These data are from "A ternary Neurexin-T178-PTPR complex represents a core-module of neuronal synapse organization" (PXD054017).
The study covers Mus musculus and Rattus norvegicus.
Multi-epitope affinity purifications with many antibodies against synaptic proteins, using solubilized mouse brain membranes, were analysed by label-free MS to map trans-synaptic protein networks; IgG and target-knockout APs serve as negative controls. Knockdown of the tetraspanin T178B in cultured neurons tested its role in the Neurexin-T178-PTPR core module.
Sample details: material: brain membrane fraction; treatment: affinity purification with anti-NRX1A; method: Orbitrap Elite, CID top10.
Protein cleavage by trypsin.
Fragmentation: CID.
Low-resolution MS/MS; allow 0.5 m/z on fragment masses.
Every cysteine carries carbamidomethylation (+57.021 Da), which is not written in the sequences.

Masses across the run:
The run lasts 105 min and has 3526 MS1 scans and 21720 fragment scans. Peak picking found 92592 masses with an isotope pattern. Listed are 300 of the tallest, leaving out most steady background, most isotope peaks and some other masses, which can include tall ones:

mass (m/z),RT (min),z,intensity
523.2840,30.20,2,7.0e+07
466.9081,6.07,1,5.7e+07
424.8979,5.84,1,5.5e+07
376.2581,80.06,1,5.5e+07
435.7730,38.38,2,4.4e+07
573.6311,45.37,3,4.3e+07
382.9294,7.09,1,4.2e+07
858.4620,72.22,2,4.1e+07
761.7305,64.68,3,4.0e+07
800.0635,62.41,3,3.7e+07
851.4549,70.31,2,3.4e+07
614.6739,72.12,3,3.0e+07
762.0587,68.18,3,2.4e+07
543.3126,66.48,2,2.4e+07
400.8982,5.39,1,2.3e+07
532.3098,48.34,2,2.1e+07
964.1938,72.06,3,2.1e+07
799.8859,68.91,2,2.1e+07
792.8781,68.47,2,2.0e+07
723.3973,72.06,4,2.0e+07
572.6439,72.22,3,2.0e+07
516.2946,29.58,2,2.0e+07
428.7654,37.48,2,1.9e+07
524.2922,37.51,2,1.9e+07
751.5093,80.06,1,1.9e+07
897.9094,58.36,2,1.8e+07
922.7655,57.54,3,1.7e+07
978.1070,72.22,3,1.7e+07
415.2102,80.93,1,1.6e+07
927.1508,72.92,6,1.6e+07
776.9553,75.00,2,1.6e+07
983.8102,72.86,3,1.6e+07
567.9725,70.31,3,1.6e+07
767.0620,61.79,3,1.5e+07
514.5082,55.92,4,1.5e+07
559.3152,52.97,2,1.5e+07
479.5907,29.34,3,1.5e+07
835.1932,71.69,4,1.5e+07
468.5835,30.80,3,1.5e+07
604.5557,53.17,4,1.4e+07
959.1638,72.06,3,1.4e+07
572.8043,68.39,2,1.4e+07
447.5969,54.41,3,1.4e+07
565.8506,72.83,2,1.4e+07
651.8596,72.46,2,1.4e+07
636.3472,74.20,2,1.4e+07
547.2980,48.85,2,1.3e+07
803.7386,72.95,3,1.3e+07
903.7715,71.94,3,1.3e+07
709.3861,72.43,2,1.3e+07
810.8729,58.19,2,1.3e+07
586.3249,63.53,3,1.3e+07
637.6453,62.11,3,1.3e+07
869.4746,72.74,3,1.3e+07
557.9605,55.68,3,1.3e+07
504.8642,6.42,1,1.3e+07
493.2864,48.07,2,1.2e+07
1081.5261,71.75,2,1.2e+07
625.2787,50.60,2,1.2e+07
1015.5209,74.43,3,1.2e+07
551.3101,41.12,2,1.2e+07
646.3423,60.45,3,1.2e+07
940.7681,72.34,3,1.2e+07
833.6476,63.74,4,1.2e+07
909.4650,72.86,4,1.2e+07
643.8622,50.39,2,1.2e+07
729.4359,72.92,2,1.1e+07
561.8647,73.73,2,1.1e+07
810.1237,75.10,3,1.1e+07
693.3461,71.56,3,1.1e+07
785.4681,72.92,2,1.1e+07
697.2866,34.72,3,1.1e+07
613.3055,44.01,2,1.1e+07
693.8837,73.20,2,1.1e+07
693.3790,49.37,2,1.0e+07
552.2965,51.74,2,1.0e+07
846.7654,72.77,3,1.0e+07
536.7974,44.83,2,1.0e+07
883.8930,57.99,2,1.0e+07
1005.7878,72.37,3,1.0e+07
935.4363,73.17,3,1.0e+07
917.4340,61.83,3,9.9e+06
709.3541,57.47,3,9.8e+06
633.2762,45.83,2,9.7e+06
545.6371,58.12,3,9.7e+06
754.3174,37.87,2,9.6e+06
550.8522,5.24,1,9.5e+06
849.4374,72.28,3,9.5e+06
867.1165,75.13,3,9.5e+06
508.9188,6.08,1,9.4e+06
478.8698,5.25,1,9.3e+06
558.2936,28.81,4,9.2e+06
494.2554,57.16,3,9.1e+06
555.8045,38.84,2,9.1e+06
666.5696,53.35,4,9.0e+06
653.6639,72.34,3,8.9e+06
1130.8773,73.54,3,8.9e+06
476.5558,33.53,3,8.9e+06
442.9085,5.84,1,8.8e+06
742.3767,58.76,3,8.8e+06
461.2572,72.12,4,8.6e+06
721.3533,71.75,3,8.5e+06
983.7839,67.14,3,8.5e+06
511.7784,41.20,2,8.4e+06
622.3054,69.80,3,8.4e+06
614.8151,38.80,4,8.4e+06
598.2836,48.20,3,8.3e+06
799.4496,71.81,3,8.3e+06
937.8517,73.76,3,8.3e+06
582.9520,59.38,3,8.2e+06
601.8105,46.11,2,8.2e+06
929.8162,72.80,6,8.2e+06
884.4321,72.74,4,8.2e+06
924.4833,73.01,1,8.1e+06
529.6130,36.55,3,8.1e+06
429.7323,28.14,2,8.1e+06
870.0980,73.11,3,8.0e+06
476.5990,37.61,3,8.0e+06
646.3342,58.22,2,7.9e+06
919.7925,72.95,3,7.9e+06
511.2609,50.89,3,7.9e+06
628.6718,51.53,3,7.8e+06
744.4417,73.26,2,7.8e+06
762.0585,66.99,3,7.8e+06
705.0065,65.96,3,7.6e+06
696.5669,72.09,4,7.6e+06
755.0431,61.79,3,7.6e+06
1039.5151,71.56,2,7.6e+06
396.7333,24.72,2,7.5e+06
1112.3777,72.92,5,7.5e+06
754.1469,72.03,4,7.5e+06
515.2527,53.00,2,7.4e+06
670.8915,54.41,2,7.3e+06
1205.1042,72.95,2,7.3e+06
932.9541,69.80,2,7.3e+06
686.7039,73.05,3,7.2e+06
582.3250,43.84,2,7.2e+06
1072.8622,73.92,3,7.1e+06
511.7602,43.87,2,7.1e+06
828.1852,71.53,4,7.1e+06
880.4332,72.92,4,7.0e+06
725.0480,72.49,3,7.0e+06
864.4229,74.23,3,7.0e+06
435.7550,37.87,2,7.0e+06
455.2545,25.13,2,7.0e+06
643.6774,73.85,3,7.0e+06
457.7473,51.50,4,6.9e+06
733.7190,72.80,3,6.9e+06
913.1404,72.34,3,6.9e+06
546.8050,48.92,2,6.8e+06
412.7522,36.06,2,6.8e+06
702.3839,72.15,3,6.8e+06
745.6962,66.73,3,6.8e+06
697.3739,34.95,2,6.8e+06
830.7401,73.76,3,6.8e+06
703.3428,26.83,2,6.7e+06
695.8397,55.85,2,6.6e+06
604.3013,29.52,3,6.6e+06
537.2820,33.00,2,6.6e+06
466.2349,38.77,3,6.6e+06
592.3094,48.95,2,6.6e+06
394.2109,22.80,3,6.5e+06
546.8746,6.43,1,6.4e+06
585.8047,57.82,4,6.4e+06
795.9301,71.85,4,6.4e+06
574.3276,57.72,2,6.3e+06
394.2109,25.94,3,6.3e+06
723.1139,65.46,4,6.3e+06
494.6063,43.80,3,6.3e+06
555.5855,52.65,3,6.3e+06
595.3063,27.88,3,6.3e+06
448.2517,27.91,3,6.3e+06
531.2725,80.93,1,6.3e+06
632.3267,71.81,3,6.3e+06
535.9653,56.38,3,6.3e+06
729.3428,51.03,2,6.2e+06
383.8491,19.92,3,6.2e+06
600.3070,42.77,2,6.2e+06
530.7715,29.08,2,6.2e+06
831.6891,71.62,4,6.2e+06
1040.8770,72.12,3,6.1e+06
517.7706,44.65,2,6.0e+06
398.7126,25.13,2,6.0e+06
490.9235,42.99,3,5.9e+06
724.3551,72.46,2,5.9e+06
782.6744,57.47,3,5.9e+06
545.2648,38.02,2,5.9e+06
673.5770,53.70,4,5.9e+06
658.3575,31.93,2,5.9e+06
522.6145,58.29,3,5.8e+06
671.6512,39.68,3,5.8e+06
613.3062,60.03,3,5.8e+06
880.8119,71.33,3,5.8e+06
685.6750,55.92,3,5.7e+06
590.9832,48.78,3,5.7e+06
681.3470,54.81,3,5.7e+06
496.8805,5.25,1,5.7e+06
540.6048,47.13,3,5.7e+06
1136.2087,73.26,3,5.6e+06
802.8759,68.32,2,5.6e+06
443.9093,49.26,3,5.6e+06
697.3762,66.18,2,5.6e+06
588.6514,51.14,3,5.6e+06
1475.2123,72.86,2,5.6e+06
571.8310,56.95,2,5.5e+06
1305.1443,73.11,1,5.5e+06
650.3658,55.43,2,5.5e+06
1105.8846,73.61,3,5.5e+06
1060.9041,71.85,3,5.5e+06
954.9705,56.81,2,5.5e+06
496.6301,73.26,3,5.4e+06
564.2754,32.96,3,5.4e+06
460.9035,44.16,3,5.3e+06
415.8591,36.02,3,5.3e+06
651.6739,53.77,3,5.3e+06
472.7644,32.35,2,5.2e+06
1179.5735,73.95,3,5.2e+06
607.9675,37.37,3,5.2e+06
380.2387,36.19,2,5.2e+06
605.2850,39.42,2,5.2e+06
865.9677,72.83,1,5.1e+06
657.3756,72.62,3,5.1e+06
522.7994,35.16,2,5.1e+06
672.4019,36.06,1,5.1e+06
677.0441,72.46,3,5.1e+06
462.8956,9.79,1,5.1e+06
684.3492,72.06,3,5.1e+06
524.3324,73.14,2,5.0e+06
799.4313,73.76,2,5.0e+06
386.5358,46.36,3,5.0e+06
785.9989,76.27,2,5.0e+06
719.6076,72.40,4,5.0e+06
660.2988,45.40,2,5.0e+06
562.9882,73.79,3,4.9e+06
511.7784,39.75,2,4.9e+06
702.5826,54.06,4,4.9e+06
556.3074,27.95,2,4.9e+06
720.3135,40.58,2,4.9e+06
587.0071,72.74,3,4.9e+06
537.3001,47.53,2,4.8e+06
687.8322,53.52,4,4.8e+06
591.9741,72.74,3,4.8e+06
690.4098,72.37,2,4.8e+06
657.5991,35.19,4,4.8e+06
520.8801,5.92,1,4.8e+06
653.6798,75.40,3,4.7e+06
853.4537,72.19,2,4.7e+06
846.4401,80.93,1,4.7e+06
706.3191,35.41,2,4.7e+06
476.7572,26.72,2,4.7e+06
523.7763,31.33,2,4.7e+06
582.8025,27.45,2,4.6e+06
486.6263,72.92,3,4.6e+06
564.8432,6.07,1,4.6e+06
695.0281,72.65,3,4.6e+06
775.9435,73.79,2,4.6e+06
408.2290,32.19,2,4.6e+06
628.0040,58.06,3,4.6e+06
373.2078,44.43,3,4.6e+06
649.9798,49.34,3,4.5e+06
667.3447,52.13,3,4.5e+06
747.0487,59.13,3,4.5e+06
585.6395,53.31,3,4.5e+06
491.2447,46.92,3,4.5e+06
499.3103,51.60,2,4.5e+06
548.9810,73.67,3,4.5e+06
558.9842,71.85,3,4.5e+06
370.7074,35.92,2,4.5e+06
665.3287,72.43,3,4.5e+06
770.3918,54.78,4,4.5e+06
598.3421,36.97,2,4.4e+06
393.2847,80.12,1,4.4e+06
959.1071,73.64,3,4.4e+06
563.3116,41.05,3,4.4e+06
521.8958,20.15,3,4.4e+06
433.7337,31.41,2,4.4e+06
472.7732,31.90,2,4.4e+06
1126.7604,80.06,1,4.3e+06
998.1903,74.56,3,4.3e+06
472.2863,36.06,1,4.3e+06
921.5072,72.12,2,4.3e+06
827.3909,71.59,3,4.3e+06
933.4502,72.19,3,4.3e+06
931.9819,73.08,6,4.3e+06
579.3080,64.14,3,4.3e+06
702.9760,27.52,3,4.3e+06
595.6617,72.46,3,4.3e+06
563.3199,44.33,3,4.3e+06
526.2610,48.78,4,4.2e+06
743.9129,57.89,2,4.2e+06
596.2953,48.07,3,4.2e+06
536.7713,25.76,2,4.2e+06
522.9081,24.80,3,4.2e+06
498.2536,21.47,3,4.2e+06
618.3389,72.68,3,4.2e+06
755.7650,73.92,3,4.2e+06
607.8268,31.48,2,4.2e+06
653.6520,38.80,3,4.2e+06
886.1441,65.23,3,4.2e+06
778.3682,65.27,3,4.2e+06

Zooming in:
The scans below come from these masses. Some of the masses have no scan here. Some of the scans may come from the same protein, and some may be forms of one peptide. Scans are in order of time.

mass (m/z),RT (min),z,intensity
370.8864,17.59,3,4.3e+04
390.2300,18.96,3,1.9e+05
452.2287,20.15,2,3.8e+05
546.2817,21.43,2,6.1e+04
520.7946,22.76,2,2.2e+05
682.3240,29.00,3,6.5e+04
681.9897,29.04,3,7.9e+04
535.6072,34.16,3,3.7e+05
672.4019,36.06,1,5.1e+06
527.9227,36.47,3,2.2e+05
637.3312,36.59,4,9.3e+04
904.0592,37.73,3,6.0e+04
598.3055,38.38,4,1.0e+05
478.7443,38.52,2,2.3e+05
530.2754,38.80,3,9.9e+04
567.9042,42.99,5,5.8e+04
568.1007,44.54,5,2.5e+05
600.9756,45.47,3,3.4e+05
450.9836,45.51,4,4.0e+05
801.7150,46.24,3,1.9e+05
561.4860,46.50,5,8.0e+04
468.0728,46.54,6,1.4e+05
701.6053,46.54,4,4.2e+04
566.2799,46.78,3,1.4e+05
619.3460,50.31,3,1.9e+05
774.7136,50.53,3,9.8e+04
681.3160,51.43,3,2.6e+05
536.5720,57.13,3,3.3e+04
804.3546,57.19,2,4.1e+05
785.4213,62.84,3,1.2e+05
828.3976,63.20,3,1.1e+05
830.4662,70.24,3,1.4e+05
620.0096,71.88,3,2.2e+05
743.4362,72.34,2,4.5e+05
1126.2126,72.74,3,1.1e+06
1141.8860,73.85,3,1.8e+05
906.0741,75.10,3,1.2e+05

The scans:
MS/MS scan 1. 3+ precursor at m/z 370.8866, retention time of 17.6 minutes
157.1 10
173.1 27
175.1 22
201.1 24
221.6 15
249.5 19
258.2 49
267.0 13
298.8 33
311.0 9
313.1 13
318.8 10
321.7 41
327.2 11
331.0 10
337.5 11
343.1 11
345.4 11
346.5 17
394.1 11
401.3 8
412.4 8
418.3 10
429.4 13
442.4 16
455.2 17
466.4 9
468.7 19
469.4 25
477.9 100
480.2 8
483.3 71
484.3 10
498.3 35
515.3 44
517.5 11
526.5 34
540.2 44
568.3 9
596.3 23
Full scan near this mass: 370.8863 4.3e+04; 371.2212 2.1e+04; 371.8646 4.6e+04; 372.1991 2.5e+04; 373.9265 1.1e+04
Sequence: RPASALPSRR, probability 99%
From: Neuronal tyrosine-phosphorylated phosphoinositide-3-kinase adapter 1 (Nyap1, Q6PFX7)
Peak identities:
175.1: y1
258.2: y4 2+
298.8: b6 2+
394.1: b4-H2O or y7 2+
412.4: b4
418.3: y3
429.4: y8 2+
468.7: b9 2+ or y9-H2O 2+
477.9: y9 2+
483.3: b5
484.3: b5 isotope
515.3: y4
596.3: b6

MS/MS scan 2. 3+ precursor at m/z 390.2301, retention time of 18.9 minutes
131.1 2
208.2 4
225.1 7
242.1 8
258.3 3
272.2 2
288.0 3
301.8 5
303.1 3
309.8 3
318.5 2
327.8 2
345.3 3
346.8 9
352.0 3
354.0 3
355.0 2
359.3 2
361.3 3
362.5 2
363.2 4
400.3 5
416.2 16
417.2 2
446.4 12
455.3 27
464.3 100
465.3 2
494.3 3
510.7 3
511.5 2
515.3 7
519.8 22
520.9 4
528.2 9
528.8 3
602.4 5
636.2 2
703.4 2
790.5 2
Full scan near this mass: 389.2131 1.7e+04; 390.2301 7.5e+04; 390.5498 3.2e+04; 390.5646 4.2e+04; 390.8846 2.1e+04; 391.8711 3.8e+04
Sequence: LQHSTSVLRK, probability 99%
From: IQ motif and SEC7 domain-containing protein 1 (Iqsec1, Q8R0S2)
Peak identities:
225.1: b2-NH3
242.1: b2
301.8: y5 2+
303.1: y2
327.8: b6 2+
346.8: y9-H2O 3+
416.2: y3
417.2: y3 isotope
455.3: y8-H2O 2+
464.3: y8 2+
515.3: y4
519.8: y9-NH3 2+ or y9-H2O 2+
528.2: y9 2+
602.4: y5
636.2: b6-H2O
703.4: y6
790.5: y7

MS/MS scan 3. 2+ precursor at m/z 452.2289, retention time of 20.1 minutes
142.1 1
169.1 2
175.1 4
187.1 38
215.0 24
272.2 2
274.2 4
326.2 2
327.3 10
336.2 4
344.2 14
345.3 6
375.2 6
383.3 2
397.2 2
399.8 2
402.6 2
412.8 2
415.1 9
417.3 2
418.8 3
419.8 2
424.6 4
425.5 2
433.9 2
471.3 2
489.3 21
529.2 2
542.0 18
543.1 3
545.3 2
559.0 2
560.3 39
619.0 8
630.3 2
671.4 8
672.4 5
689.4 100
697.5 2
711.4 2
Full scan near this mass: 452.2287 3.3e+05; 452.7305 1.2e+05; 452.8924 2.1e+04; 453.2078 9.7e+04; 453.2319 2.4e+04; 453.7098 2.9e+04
Sequence: DVEANTVR, probability 99%
From: Rap guanine nucleotide exchange factor 4 (Rapgef4, Q9EQZ6)
Peak identities:
175.1: y1
187.1: a2
215.0: b2
274.2: y2
326.2: b3-H2O
344.2: b3
375.2: y3
415.1: b4
471.3: y4-H2O
489.3: y4
529.2: b5
560.3: y5
630.3: b6
671.4: y6-H2O
689.4: y6

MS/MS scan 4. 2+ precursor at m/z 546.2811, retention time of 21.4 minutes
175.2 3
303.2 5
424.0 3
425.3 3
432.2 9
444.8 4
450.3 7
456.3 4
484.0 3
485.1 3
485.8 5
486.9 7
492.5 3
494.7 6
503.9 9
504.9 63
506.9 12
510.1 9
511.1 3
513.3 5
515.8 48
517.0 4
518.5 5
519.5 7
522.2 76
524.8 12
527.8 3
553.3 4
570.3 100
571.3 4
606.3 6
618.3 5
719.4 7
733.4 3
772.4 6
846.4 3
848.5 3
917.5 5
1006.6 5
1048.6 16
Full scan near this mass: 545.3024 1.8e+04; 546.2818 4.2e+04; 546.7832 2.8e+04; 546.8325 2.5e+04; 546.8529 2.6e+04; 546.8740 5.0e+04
Sequence: YRSDPNLAR, probability 99%
From: Regulating synaptic membrane exocytosis 1 (Rims1, F6VBV0) (or a close relative)
Peak identities:
175.2: y1
303.2: b2-NH3
522.2: b4
553.3: y5-NH3
570.3: y5
571.3: y5 isotope
733.4: b6
772.4: y7
846.4: b7
917.5: b8

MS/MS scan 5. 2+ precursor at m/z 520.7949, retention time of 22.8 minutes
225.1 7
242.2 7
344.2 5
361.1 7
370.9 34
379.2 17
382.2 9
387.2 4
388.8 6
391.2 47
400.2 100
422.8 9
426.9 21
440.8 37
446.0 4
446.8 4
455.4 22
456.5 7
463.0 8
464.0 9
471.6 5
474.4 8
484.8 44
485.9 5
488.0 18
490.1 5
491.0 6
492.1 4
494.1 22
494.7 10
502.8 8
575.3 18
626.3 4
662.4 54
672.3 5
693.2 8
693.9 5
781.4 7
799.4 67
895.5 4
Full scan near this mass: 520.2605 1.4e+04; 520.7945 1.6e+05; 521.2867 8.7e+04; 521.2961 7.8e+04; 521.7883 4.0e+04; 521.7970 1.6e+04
Against scan 2, this peptide measures about 128.09 Da lighter. Shared peaks include that scan's b2. Moved by the same mass, divided by the ion's charge: scan 2's y4 to 387.2 (y3 here), y5 to 474.4 (y4 here), y6 to 575.3 (y5 here), y7 to 662.4 (y6 here), y8 2+ to 400.2 (y7 2+ here).
Sequence: LQHSTSVLR, probability 99%
From: IQ motif and SEC7 domain-containing protein 1 (Iqsec1, Q8R0S2)
Peak identities:
225.1: b2-NH3
242.2: b2
361.1: b3-H2O
379.2: b3
387.2: y3
391.2: y7-H2O 2+
400.2: y7 2+
455.4: y8-H2O 2+
474.4: y4
575.3: y5
626.3: a6
662.4: y6
781.4: y7-H2O
799.4: y7

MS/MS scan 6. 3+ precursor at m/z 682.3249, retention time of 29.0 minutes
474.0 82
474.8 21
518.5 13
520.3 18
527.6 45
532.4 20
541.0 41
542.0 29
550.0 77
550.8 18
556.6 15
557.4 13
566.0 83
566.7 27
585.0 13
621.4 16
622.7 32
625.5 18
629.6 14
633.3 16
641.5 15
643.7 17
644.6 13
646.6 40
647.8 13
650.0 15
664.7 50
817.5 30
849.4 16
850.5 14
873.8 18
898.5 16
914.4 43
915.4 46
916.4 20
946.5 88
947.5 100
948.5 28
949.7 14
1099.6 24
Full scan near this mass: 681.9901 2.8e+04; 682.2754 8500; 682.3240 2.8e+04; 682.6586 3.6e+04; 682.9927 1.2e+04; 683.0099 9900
Sequence: DALREQSNPSPSQDTDGVK as its M+1 isotope, probability 85%
From: Signal-induced proliferation-associated 1-like protein 3 (Sipa1l3, G3X9J0)
Peak identities:
474.0: y9 2+
550.0: b10 2+
566.0: y11 2+
622.7: y12 2+
849.4: y8
914.4: b8
946.5: y9

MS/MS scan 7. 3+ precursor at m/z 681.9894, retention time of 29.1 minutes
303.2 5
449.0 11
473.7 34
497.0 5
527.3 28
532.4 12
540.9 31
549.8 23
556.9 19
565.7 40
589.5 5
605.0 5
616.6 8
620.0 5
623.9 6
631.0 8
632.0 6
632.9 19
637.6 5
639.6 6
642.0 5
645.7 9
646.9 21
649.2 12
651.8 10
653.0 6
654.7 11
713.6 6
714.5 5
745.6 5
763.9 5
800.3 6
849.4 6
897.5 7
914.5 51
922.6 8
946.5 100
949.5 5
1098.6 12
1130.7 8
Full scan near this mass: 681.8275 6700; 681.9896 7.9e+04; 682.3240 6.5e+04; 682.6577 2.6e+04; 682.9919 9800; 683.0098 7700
Sequence: DALREQSNPSPSQDTDGVK, probability 90%
From: Signal-induced proliferation-associated 1-like protein 3 (Sipa1l3, G3X9J0)
Peak identities:
303.2: y3
473.7: y9 2+
540.9: b10-H2O 2+
549.8: b10 2+
556.9: y11-H2O 2+
565.7: y11 2+
589.5: b11-H2O 2+
620.0: y17 3+
632.9: b12-H2O 2+
642.0: b12 2+
849.4: y8
897.5: b8-NH3
914.5: b8
946.5: y9
949.5: b18 2+
1098.6: b10
1130.7: y11

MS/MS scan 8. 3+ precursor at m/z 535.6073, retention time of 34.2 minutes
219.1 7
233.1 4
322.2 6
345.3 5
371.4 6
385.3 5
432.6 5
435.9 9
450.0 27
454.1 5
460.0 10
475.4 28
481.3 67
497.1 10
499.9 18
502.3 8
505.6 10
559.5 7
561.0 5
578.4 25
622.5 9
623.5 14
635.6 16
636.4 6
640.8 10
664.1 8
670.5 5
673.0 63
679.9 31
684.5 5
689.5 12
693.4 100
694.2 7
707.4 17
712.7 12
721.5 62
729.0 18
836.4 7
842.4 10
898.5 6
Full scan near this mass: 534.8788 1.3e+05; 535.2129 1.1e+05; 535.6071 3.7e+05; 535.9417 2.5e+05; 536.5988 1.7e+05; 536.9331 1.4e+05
Sequence: YPVKAPLEEQQM[Oxidation]R, probability 99%
From: Regulating synaptic membrane exocytosis 1 (Rims1, F6VBV0)
Peak identities:
233.1: a2
322.2: y2
385.3: b7 2+
450.0: b8 2+ or y3
475.4: y7 2+
481.3: y12 3+
505.6: b9-H2O 2+
578.4: y4
623.5: y10 2+
664.1: y11-H2O 2+
673.0: y11 2+
689.5: y5-H2O
707.4: y5
721.5: y12 2+
836.4: y6
898.5: b8

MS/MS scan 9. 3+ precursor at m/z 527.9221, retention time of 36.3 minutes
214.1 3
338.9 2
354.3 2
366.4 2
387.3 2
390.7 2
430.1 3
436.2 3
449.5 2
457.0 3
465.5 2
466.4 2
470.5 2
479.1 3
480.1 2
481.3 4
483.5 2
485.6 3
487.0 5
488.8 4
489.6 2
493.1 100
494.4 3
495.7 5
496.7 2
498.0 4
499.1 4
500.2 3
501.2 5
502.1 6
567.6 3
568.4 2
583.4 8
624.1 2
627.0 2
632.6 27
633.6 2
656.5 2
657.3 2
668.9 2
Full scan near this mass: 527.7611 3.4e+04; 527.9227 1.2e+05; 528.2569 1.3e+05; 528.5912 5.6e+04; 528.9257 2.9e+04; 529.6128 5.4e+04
Sequence: unidentified

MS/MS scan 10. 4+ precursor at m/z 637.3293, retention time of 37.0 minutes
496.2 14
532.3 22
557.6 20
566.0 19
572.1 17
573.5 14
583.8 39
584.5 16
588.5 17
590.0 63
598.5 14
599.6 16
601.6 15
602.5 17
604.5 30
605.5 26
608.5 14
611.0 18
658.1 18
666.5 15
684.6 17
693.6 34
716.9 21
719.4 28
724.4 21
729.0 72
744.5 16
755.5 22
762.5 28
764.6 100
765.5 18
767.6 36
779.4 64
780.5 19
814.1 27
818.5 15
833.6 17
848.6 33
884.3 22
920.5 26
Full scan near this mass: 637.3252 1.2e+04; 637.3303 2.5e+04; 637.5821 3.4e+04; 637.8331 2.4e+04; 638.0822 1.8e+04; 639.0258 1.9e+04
Sequence: RHSDVALPHTEAAAAVSAETTAGKR, probability 99%
From: Regulating synaptic membrane exocytosis 1 (Rims1, F6VBV0)
Peak identities:
496.2: b4
532.3: y5
658.1: b12 2+
684.6: b13-H2O 2+ or y21 3+
693.6: b13 2+
729.0: b14 2+
762.5: y7
764.6: b15 2+
767.6: y16 2+
779.4: b7
780.5: b7 isotope
814.1: b16 2+
833.6: y8
920.5: y9

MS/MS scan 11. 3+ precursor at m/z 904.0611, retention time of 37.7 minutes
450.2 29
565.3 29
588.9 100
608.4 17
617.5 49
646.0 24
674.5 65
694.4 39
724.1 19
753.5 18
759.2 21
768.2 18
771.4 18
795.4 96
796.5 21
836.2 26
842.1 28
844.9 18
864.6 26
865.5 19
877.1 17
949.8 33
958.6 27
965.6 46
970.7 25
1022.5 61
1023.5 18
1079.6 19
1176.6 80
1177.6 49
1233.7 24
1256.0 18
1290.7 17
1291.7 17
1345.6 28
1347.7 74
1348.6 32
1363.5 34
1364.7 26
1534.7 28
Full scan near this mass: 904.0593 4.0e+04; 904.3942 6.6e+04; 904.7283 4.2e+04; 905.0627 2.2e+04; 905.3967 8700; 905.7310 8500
Sequence: SLSCHSVGSM[Oxidation]DSVGGGPGGGLTEDSSTR, probability 99%
From: Neuronal tyrosine-phosphorylated phosphoinositide-3-kinase adapter 1 (Nyap1, Q6PFX7)
Peak identities:
450.2: y4
565.3: y5
588.9: y12 2+
617.5: y13 2+
646.0: y14 2+
674.5: y15 2+
694.4: y6
724.1: y16 2+
753.5: b7-H2O
759.2: b16-H2O 2+ or y17-NH3 2+
768.2: b16 2+
771.4: b7
795.4: y7
796.5: y7 isotope
836.2: b18-H2O 2+
844.9: b18 2+
864.6: b19-H2O 2+
949.8: b21-H2O 2+
958.6: b21 2+
965.6: y9
970.7: y21 2+
1022.5: y10
1023.5: y10 isotope
1079.6: y11
1176.6: y12
1233.7: y13
1256.0: y26 2+
1290.7: y14
1291.7: y14 isotope
1345.6: b13-H2O
1347.7: y15
1348.6: y15 isotope
1363.5: b13
1364.7: b13 isotope
1534.7: b16

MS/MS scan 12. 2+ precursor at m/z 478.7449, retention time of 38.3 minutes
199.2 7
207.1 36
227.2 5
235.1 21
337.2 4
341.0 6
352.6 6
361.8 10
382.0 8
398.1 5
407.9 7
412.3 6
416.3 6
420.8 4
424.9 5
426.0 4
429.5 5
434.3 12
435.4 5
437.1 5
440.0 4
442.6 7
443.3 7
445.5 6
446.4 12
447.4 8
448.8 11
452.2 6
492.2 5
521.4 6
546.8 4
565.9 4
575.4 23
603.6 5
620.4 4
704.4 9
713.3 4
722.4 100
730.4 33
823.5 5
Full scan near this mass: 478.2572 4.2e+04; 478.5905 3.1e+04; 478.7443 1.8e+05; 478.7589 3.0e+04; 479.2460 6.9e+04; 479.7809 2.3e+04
Sequence: SFFTNAAAK, probability 90%
From: Enhancer trap locus 4 (Etl4, E9QAU4)
Peak identities:
207.1: a2
235.1: b2
361.8: y7 2+
575.4: y6
704.4: y7-H2O
722.4: y7

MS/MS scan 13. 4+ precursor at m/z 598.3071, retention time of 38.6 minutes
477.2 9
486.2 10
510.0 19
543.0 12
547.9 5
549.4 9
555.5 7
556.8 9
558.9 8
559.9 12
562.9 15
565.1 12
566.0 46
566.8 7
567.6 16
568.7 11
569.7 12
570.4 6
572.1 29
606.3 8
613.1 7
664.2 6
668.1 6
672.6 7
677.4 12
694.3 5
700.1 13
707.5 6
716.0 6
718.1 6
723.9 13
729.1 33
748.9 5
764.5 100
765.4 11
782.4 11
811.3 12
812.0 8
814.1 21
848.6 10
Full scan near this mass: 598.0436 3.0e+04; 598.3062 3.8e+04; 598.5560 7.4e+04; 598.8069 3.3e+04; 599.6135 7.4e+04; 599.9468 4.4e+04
Against scan 10, this peptide measures about 156.09 Da lighter. Shared peaks include scan 10's b14 2+ and b16 2+. Moved by the same mass: scan 10's y7 to 606.3 (y6 here), y8 to 677.4 (y7 here).
Sequence: RHSDVALPHTEAAAAVSAETTAGK, probability 90%
From: Regulating synaptic membrane exocytosis 1 (Rims1, F6VBV0)
Peak identities:
477.2: y5
606.3: y6
677.4: y7
729.1: b14 2+
764.5: y8 or b15 2+
814.1: b16 2+
848.6: b17-H2O 2+ or a8

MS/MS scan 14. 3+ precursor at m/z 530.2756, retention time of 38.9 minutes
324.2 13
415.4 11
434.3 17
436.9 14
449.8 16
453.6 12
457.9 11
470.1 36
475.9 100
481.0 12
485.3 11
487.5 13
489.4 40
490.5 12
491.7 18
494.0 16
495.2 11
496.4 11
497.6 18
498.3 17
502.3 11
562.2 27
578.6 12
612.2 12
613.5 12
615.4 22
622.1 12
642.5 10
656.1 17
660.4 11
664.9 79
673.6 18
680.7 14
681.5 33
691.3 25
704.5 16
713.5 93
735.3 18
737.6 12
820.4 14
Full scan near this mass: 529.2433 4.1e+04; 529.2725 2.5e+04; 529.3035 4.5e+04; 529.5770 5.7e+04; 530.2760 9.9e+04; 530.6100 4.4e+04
Compared with scan 8, this peptide measures about 16.00 Da lighter. Shifted by that mass, divided by the ion's charge: scan 8's y4 to 562.2, y5 to 691.3, y6 to 820.4, y10 2+ to 615.4, y11 2+ to 664.9.
Sequence: YPVKAPLEEQQMR, probability 99%
From: Regulating synaptic membrane exocytosis 1 (Rims1, F6VBV0)
Peak identities:
434.3: y3
449.8: b8 2+
475.9: y12 3+
562.2: y4
578.6: b10 2+
615.4: y10 2+
642.5: b11 2+
664.9: y11 2+
691.3: y5
713.5: y12 2+
820.4: y6

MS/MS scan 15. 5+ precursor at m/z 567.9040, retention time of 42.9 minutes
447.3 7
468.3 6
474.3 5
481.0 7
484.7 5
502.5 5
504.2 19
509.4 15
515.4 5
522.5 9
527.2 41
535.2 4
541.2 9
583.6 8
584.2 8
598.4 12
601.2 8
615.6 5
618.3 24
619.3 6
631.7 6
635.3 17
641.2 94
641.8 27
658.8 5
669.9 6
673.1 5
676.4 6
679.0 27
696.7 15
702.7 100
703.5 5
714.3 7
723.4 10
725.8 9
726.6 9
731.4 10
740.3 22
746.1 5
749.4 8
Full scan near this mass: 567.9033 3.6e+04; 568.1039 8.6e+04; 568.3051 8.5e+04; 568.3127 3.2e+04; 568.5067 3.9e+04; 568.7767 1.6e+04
Sequence: EEPELRPRPPRPLESHLAINGSANR, probability 90%
From: IQ motif and SEC7 domain-containing protein 1 (Iqsec1, Q8R0S2)
Peak identities:
447.3: y4
504.2: y5
598.4: b5
601.2: y6-NH3 or b10 2+
618.3: y6
619.3: y6 isotope
641.2: b16 3+
702.7: b18 3+
731.4: y7
740.3: y14 2+ or b19 3+

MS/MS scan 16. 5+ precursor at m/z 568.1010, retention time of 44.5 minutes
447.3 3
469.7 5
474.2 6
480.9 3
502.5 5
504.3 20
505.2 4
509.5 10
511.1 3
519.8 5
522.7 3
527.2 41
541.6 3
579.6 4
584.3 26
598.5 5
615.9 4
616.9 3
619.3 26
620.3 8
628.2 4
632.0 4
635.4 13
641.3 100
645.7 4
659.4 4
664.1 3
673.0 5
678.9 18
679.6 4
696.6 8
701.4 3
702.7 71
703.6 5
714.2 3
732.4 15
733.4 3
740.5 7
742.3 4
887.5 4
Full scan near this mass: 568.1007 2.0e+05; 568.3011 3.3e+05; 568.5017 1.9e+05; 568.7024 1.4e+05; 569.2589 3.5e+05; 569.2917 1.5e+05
Against scan 15, this peptide measures about 0.99 Da heavier. Recurring here: that scan's b16 3+, b18 3+, y4 and y5.
Sequence: EEPELRPRPPRPLESHLAIN[Deamidated]GSANR, probability 70%; EEPELRPRPPRPLESHLAINGSAN[Deamidated]R, probability 10%
From: IQ motif and SEC7 domain-containing protein 1 (Iqsec1, Q8R0S2)
Peak identities under the best match:
447.3: y4
504.3: y5
505.2: y5 isotope
527.2: y10 2+
619.3: y6
620.3: y6 isotope
635.4: y12 2+
641.3: b16 3+
678.9: b17 3+
702.7: b18 3+
732.4: y7
733.4: y7 isotope

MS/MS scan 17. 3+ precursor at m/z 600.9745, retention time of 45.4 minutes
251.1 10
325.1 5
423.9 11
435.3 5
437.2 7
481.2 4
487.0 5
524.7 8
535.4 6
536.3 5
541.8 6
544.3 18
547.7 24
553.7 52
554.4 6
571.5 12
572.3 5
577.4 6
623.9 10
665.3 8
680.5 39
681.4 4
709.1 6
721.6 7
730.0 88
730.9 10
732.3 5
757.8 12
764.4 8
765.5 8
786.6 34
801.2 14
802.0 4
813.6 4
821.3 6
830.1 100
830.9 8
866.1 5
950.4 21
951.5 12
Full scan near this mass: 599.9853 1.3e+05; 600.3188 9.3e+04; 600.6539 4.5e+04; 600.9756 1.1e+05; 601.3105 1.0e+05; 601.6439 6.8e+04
Sequence: AASIVLREDNCHFLR, probability 99%
From: Rap guanine nucleotide exchange factor 4 (Rapgef4, Q9EQZ6)
Peak identities:
325.1: b4-H2O
423.9: y6 2+
435.3: y3
535.4: b10 2+
553.7: y13 3+
571.5: y14-H2O 3+
623.9: y9 2+
680.5: y10 2+
730.0: y11 2+
732.3: y5
757.8: b13 2+
786.6: y12 2+
830.1: y13 2+

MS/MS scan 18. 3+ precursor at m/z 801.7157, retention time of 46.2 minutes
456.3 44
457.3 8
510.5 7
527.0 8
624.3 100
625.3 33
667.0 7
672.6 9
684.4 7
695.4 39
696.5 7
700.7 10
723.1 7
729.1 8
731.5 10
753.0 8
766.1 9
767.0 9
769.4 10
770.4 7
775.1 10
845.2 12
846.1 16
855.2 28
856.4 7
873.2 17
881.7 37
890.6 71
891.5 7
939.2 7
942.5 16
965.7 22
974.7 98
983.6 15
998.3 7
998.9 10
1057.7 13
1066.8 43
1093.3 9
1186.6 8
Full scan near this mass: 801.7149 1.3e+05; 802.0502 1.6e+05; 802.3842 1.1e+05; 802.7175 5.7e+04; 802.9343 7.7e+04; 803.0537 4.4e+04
Sequence: RSPNTQLSVSFDESCAPAPSPR, probability 99%
From: Neuronal tyrosine-phosphorylated phosphoinositide-3-kinase adapter 1 (Nyap1, Q6PFX7)
Peak identities:
456.3: y4
457.3: y4 isotope
624.3: y6
625.3: y6 isotope
667.0: b12 2+
684.4: b6
695.4: y7
696.5: y7 isotope
731.5: b13 2+
766.1: b14-H2O 2+
769.4: a7
775.1: b14 2+
846.1: b15-H2O 2+
855.2: b15 2+ or y8
881.7: b16-H2O 2+
890.6: b16 2+
939.2: b17 2+
942.5: y9
965.7: b18-H2O 2+ or b9-H2O
974.7: b18 2+
983.6: b9
1057.7: b20-H2O 2+
1066.8: b20 2+
1186.6: y11

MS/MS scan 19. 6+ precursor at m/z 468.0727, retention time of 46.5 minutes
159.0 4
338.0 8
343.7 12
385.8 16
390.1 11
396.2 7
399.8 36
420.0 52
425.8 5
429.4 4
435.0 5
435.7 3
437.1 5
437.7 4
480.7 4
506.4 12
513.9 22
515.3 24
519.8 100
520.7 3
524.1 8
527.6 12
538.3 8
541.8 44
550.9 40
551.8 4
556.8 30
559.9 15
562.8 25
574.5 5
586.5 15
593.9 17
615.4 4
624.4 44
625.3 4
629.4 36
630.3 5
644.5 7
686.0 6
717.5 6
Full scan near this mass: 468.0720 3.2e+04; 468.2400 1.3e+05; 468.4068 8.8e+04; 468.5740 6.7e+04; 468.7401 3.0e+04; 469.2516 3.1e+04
Sequence: VAAHAAHSQSSAEWIACLDKRPLER, probability 90%
From: Rap guanine nucleotide exchange factor 4 (Rapgef4, Q9EQZ6)
Peak identities:
159.0: imm. W
399.8: y6 2+
480.7: b10 2+
513.9: y8 2+ or y12-H2O 3+
519.8: y12 3+
550.9: b12-H2O 2+
559.9: b12 2+
562.8: y13 3+
586.5: y14 3+
593.9: y9 2+
624.4: b13 2+
629.4: y10 2+
686.0: y11 2+

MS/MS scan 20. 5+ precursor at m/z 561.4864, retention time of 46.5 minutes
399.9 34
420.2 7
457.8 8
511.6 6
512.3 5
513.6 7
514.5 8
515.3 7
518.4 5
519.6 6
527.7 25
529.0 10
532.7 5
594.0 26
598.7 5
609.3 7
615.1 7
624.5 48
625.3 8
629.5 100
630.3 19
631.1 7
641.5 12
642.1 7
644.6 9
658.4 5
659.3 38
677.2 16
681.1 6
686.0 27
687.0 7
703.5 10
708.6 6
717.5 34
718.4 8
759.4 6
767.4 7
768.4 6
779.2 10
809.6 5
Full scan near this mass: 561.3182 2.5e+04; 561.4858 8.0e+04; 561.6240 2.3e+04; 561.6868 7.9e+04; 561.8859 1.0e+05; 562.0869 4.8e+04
Same neutral mass as scan 19, in a different charge state and at about the same time. The peaks in common include scan 19's b13 2+, y6 2+, y9 2+, y10 2+ and y11 2+.
Sequence: VAAHAAHSQSSAEWIACLDKRPLER, probability 99%
From: Rap guanine nucleotide exchange factor 4 (Rapgef4, Q9EQZ6)
Peak identities:
399.9: y6 2+
514.5: y4
594.0: y9 2+
624.5: b13 2+
629.5: y10 2+
644.6: y16 3+
658.4: b7
686.0: y11 2+
717.5: b14 2+
779.2: y12 2+

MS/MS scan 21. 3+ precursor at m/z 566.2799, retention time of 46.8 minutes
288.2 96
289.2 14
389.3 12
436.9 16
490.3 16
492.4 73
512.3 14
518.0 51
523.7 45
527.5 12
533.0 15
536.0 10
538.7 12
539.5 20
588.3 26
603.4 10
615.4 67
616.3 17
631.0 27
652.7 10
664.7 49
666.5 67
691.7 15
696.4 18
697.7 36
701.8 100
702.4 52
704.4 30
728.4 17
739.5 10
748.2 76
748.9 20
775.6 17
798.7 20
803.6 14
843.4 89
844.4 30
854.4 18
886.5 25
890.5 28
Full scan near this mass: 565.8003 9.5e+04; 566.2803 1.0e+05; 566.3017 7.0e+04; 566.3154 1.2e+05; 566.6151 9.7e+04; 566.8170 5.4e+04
Sequence: M[Oxidation]M[Oxidation]AAFKEQLPELEK, probability 99%
From: Rap guanine nucleotide exchange factor 4 (Rapgef4, Q9EQZ6)
Peak identities:
389.3: y3
615.4: y5
616.3: y5 isotope
631.0: y10 2+
666.5: y11 2+
701.8: y12 2+
728.4: y6
775.6: y13 2+

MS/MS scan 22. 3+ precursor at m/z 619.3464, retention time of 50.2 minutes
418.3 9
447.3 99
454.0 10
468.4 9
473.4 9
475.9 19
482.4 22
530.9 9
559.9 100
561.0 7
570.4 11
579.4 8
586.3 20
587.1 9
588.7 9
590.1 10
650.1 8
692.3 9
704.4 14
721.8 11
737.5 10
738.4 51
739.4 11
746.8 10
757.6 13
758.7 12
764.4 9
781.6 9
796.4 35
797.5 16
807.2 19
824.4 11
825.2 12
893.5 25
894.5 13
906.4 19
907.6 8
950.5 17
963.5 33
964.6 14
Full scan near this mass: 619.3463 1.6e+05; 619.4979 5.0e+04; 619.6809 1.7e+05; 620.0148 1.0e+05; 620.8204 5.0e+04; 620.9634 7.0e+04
Sequence: VTTHSVLPAGPPLGVGEPK, probability 90%
From: Neuronal tyrosine-phosphorylated phosphoinositide-3-kinase adapter 1 (Nyap1, Q6PFX7)
Peak identities:
418.3: b8 2+
447.3: y9 2+
454.0: b9 2+
473.4: b10-H2O 2+
475.9: y10 2+
482.4: b10 2+
530.9: b11 2+
559.9: y12 2+
570.4: b12-H2O 2+
579.4: b12 2+
586.3: y6
738.4: b7
739.4: b7 isotope
796.4: y8
797.5: y8 isotope
807.2: b17 2+
893.5: y9
894.5: y9 isotope
906.4: b9
907.6: b9 isotope
950.5: y10
963.5: b10
964.6: b10 isotope

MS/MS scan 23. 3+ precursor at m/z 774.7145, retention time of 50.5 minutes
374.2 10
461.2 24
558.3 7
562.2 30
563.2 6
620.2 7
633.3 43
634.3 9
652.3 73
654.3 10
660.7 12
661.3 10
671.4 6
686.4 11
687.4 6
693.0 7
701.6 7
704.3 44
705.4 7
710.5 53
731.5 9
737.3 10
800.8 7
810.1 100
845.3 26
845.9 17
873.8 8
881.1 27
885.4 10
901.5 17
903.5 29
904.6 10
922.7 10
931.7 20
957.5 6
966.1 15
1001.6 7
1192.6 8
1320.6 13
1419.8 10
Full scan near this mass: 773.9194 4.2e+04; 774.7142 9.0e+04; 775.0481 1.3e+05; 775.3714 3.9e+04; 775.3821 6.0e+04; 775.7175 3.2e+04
Sequence: IGSEGNLTEYQQVQAAATSAQR, probability 99%
From: Enhancer trap locus 4 (Etl4, E9QAU4)
Peak identities:
374.2: y3
461.2: y4
558.3: b6
562.2: y5
563.2: y5 isotope
633.3: y6
634.3: y6 isotope
652.3: b12-H2O 2+
654.3: b7-NH3
660.7: b12 2+
671.4: b7
686.4: y7-H2O
701.6: b13-H2O 2+
704.3: y7
705.4: y7 isotope
710.5: b13 2+
800.8: b15-H2O 2+
810.1: b15 2+
845.3: b16 2+
873.8: y16-H2O 2+
881.1: b17 2+
885.4: y9-H2O
901.5: b9
903.5: y9
904.6: y9 isotope
922.7: b18-H2O 2+
931.7: b18 2+
966.1: b19-H2O 2+
1001.6: b20-H2O 2+
1192.6: b11
1320.6: b12

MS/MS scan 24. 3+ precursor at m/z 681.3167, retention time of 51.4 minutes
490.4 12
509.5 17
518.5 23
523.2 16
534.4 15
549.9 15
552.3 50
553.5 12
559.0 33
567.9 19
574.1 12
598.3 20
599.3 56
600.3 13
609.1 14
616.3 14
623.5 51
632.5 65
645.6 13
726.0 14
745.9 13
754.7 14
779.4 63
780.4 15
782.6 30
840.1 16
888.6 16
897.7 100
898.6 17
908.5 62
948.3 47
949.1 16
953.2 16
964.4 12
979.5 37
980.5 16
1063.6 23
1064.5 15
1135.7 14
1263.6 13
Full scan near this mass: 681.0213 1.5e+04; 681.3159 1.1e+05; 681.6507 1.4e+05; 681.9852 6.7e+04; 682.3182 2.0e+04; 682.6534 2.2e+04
Sequence: FTDDLRESVAEVQEM[Oxidation]EK, probability 99%
From: IQ motif and SEC7 domain-containing protein 1 (Iqsec1, Q8R0S2)
Peak identities:
490.4: y8 2+
552.3: y4
559.0: b10-H2O 2+
567.9: b10 2+
623.5: b11-H2O 2+
632.5: b11 2+
726.0: y12 2+
745.9: b13 2+
779.4: y6
780.4: y6 isotope
782.6: y13 2+
840.1: y14 2+
888.6: y15-H2O 2+
897.7: y15 2+
908.5: y7
948.3: y16 2+
964.4: b8
979.5: y8
980.5: y8 isotope
1063.6: b9
1064.5: b9 isotope
1263.6: b11

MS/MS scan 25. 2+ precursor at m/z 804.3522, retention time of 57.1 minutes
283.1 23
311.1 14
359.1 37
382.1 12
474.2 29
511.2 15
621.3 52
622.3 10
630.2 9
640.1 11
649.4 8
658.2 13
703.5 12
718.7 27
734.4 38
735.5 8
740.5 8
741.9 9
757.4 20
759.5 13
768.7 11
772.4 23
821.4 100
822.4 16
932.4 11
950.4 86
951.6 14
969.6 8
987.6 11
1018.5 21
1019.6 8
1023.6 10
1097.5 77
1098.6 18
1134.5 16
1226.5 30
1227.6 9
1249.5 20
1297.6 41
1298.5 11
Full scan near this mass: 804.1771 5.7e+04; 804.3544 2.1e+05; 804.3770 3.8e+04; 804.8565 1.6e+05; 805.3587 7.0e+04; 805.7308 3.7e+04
Sequence: FYAEFESLM[Oxidation]DPSR, probability 99%
From: Rap guanine nucleotide exchange factor 4 (Rapgef4, Q9EQZ6)
Peak identities:
283.1: a2
311.1: b2
359.1: y3
382.1: b3
474.2: y4
511.2: b4
621.3: y5
622.3: y5 isotope
630.2: a5
649.4: y11 2+
658.2: b5
734.4: y6
735.5: y6 isotope
821.4: y7
822.4: y7 isotope
932.4: y8-H2O
950.4: y8
951.6: y8 isotope
969.6: b8-H2O
1097.5: y9
1098.6: y9 isotope
1134.5: b9
1226.5: y10
1227.6: y10 isotope
1249.5: b10
1297.6: y11
1298.5: y11 isotope

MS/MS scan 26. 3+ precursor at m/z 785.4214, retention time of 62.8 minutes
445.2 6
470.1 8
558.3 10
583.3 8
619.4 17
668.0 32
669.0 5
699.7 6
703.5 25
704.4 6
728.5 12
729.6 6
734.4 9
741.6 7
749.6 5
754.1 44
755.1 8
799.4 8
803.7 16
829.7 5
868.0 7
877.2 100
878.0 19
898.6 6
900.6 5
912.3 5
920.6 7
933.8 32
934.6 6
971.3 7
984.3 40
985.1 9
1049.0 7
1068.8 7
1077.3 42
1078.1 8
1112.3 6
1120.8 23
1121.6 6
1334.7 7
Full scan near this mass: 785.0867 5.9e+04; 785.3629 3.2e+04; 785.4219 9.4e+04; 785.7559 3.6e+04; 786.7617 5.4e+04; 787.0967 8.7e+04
Sequence: none found

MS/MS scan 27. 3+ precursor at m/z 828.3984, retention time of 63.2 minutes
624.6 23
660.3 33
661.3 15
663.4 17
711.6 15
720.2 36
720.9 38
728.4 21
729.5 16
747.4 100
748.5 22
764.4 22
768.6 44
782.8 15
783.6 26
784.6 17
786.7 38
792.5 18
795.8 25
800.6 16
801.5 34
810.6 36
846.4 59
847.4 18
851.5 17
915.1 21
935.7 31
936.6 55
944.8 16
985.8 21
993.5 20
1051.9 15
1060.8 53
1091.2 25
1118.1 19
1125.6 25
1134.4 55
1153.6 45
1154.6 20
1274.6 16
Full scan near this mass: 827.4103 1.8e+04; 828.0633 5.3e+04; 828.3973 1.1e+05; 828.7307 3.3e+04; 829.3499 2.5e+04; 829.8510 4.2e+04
Sequence: TNFGSSKFEFETNM[Oxidation]VSLEGLTK as its M+1 isotope, probability 90%
From: Triple functional domain protein (Trio, Q0KL02)
Peak identities:
660.3: y6
661.3: y6 isotope
747.4: y7
748.5: y7 isotope
846.4: y8
847.4: y8 isotope
944.8: y16 2+
993.5: y9
1060.8: y19 2+
1118.1: b20 2+
1134.4: y20 2+
1274.6: b11

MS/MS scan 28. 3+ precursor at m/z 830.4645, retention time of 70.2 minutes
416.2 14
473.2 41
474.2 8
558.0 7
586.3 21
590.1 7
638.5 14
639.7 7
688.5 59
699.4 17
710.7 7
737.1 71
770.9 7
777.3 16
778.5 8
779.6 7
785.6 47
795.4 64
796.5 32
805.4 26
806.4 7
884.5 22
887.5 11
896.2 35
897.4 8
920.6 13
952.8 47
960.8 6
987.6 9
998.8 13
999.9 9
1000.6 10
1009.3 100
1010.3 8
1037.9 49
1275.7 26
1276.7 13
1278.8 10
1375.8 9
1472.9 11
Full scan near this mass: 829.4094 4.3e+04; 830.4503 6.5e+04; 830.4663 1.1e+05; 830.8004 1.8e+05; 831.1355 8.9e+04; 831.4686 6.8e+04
Sequence: ERETPPLPPPPPAANLLLLGPSGR, probability 90%
From: Neuronal tyrosine-phosphorylated phosphoinositide-3-kinase adapter 1 (Nyap1, Q6PFX7)
Peak identities:
416.2: y4
473.2: y5
474.2: y5 isotope
558.0: b10 2+
586.3: y6
688.5: y14 2+
699.4: y7
737.1: y15 2+
785.6: y16 2+
805.4: b7-H2O
896.2: b17 2+
920.6: b8
952.8: b18 2+
987.6: y20 2+
1009.3: b19 2+
1037.9: b20 2+
1278.8: y13
1375.8: y14
1472.9: y15

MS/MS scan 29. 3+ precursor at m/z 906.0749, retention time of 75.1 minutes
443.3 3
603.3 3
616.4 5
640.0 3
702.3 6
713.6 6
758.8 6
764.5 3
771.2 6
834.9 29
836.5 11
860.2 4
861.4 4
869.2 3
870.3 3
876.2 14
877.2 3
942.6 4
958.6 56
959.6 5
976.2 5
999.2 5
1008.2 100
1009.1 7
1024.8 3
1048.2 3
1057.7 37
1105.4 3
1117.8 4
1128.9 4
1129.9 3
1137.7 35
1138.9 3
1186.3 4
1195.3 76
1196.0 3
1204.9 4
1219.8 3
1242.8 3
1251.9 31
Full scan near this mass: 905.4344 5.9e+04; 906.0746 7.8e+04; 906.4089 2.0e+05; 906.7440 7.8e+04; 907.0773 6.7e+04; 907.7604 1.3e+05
Sequence: DVLDCVVDEMDFSAM[Oxidation]ELDEALRK, probability 90%; DVLDCVVDEM[Oxidation]DFSAMELDEALRK, probability 5%
From: IQ motif and SEC7 domain-containing protein 1 (Iqsec1, Q8R0S2)
Peak identities under the best match:
443.3: b4
603.3: b5
616.4: y5
640.0: y11 2+
702.3: b6
834.9: y21 3+
836.5: y14 2+
958.6: y16 2+
1008.2: y17 2+
1057.7: y18 2+
1137.7: y19 2+
1195.3: y20 2+
1251.9: y21 2+

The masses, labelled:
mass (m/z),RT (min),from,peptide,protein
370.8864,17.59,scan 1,RPASALPSRR,Nyap1
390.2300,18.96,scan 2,LQHSTSVLRK,Iqsec1
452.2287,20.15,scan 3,DVEANTVR,Rapgef4
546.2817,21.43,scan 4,YRSDPNLAR,Rims1 (or a close relative)
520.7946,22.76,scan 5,LQHSTSVLR,Iqsec1
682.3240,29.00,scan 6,DALREQSNPSPSQDTDGVK as its M+1 isotope,Sipa1l3
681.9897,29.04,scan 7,DALREQSNPSPSQDTDGVK,Sipa1l3
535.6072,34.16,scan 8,YPVKAPLEEQQM[Oxidation]R,Rims1
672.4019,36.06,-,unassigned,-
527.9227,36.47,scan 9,unassigned,-
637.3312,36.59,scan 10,RHSDVALPHTEAAAAVSAETTAGKR,Rims1
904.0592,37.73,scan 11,SLSCHSVGSM[Oxidation]DSVGGGPGGGLTEDSSTR,Nyap1
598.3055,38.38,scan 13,RHSDVALPHTEAAAAVSAETTAGK,Rims1
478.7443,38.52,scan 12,SFFTNAAAK,Etl4
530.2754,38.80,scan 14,YPVKAPLEEQQMR,Rims1
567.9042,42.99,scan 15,EEPELRPRPPRPLESHLAINGSANR,Iqsec1
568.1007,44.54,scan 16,EEPELRPRPPRPLESHLAIN[Deamidated]GSANR (site uncertain),Iqsec1
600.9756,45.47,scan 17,AASIVLREDNCHFLR,Rapgef4
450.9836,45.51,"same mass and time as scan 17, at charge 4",AASIVLREDNCHFLR,Rapgef4
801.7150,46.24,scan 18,RSPNTQLSVSFDESCAPAPSPR,Nyap1
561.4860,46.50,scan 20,VAAHAAHSQSSAEWIACLDKRPLER,Rapgef4
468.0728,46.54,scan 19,VAAHAAHSQSSAEWIACLDKRPLER,Rapgef4
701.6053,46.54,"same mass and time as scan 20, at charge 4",VAAHAAHSQSSAEWIACLDKRPLER,Rapgef4
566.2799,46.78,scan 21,M[Oxidation]M[Oxidation]AAFKEQLPELEK,Rapgef4
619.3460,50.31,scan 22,VTTHSVLPAGPPLGVGEPK,Nyap1
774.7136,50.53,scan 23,IGSEGNLTEYQQVQAAATSAQR,Etl4
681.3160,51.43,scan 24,FTDDLRESVAEVQEM[Oxidation]EK,Iqsec1
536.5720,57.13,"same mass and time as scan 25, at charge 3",FYAEFESLM[Oxidation]DPSR,Rapgef4
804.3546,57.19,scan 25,FYAEFESLM[Oxidation]DPSR,Rapgef4
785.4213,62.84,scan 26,unassigned,-
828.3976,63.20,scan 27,TNFGSSKFEFETNM[Oxidation]VSLEGLTK as its M+1 isotope,Trio
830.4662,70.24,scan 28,ERETPPLPPPPPAANLLLLGPSGR,Nyap1
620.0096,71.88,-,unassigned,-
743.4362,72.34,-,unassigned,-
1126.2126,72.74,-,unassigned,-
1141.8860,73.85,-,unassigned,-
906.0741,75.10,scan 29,DVLDCVVDEMDFSAM[Oxidation]ELDEALRK (site uncertain),Iqsec1

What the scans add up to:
- Scans 1, 11, 18, 22 and 28: 5 peptides of Neuronal tyrosine-phosphorylated phosphoinositide-3-kinase adapter 1 (Nyap1, Q6PFX7). These scans cover residues 82-109, 161-182, 300-309, 377-400 and 467-485 of its 833 residues.
- Scans 2, 5, 15, 16, 24 and 29: 5 peptides of IQ motif and SEC7 domain-containing protein 1 (Iqsec1, Q8R0S2). These scans cover residues 83-92, 431-455, 586-608 and 851-867 of its 961 residues.
- Scans 3, 17, 19, 20, 21 and 25: 5 peptides of Rap guanine nucleotide exchange factor 4 (Rapgef4, Q9EQZ6). These scans cover residues 2-26, 433-447, 459-466, 615-628 and 892-904 of its 1011 residues.
- Scans 4, 8, 10, 13 and 14: 4 peptides of Regulating synaptic membrane exocytosis 1 (Rims1, F6VBV0). These scans cover residues 377-398 and 411-435 of its 1666 residues. 1 of the peptides could also come from a close relative.
- Scans 12 and 23: 2 peptides of Enhancer trap locus 4 (Etl4, E9QAU4). These scans cover residues 13-21 and 46-67 of its 1997 residues.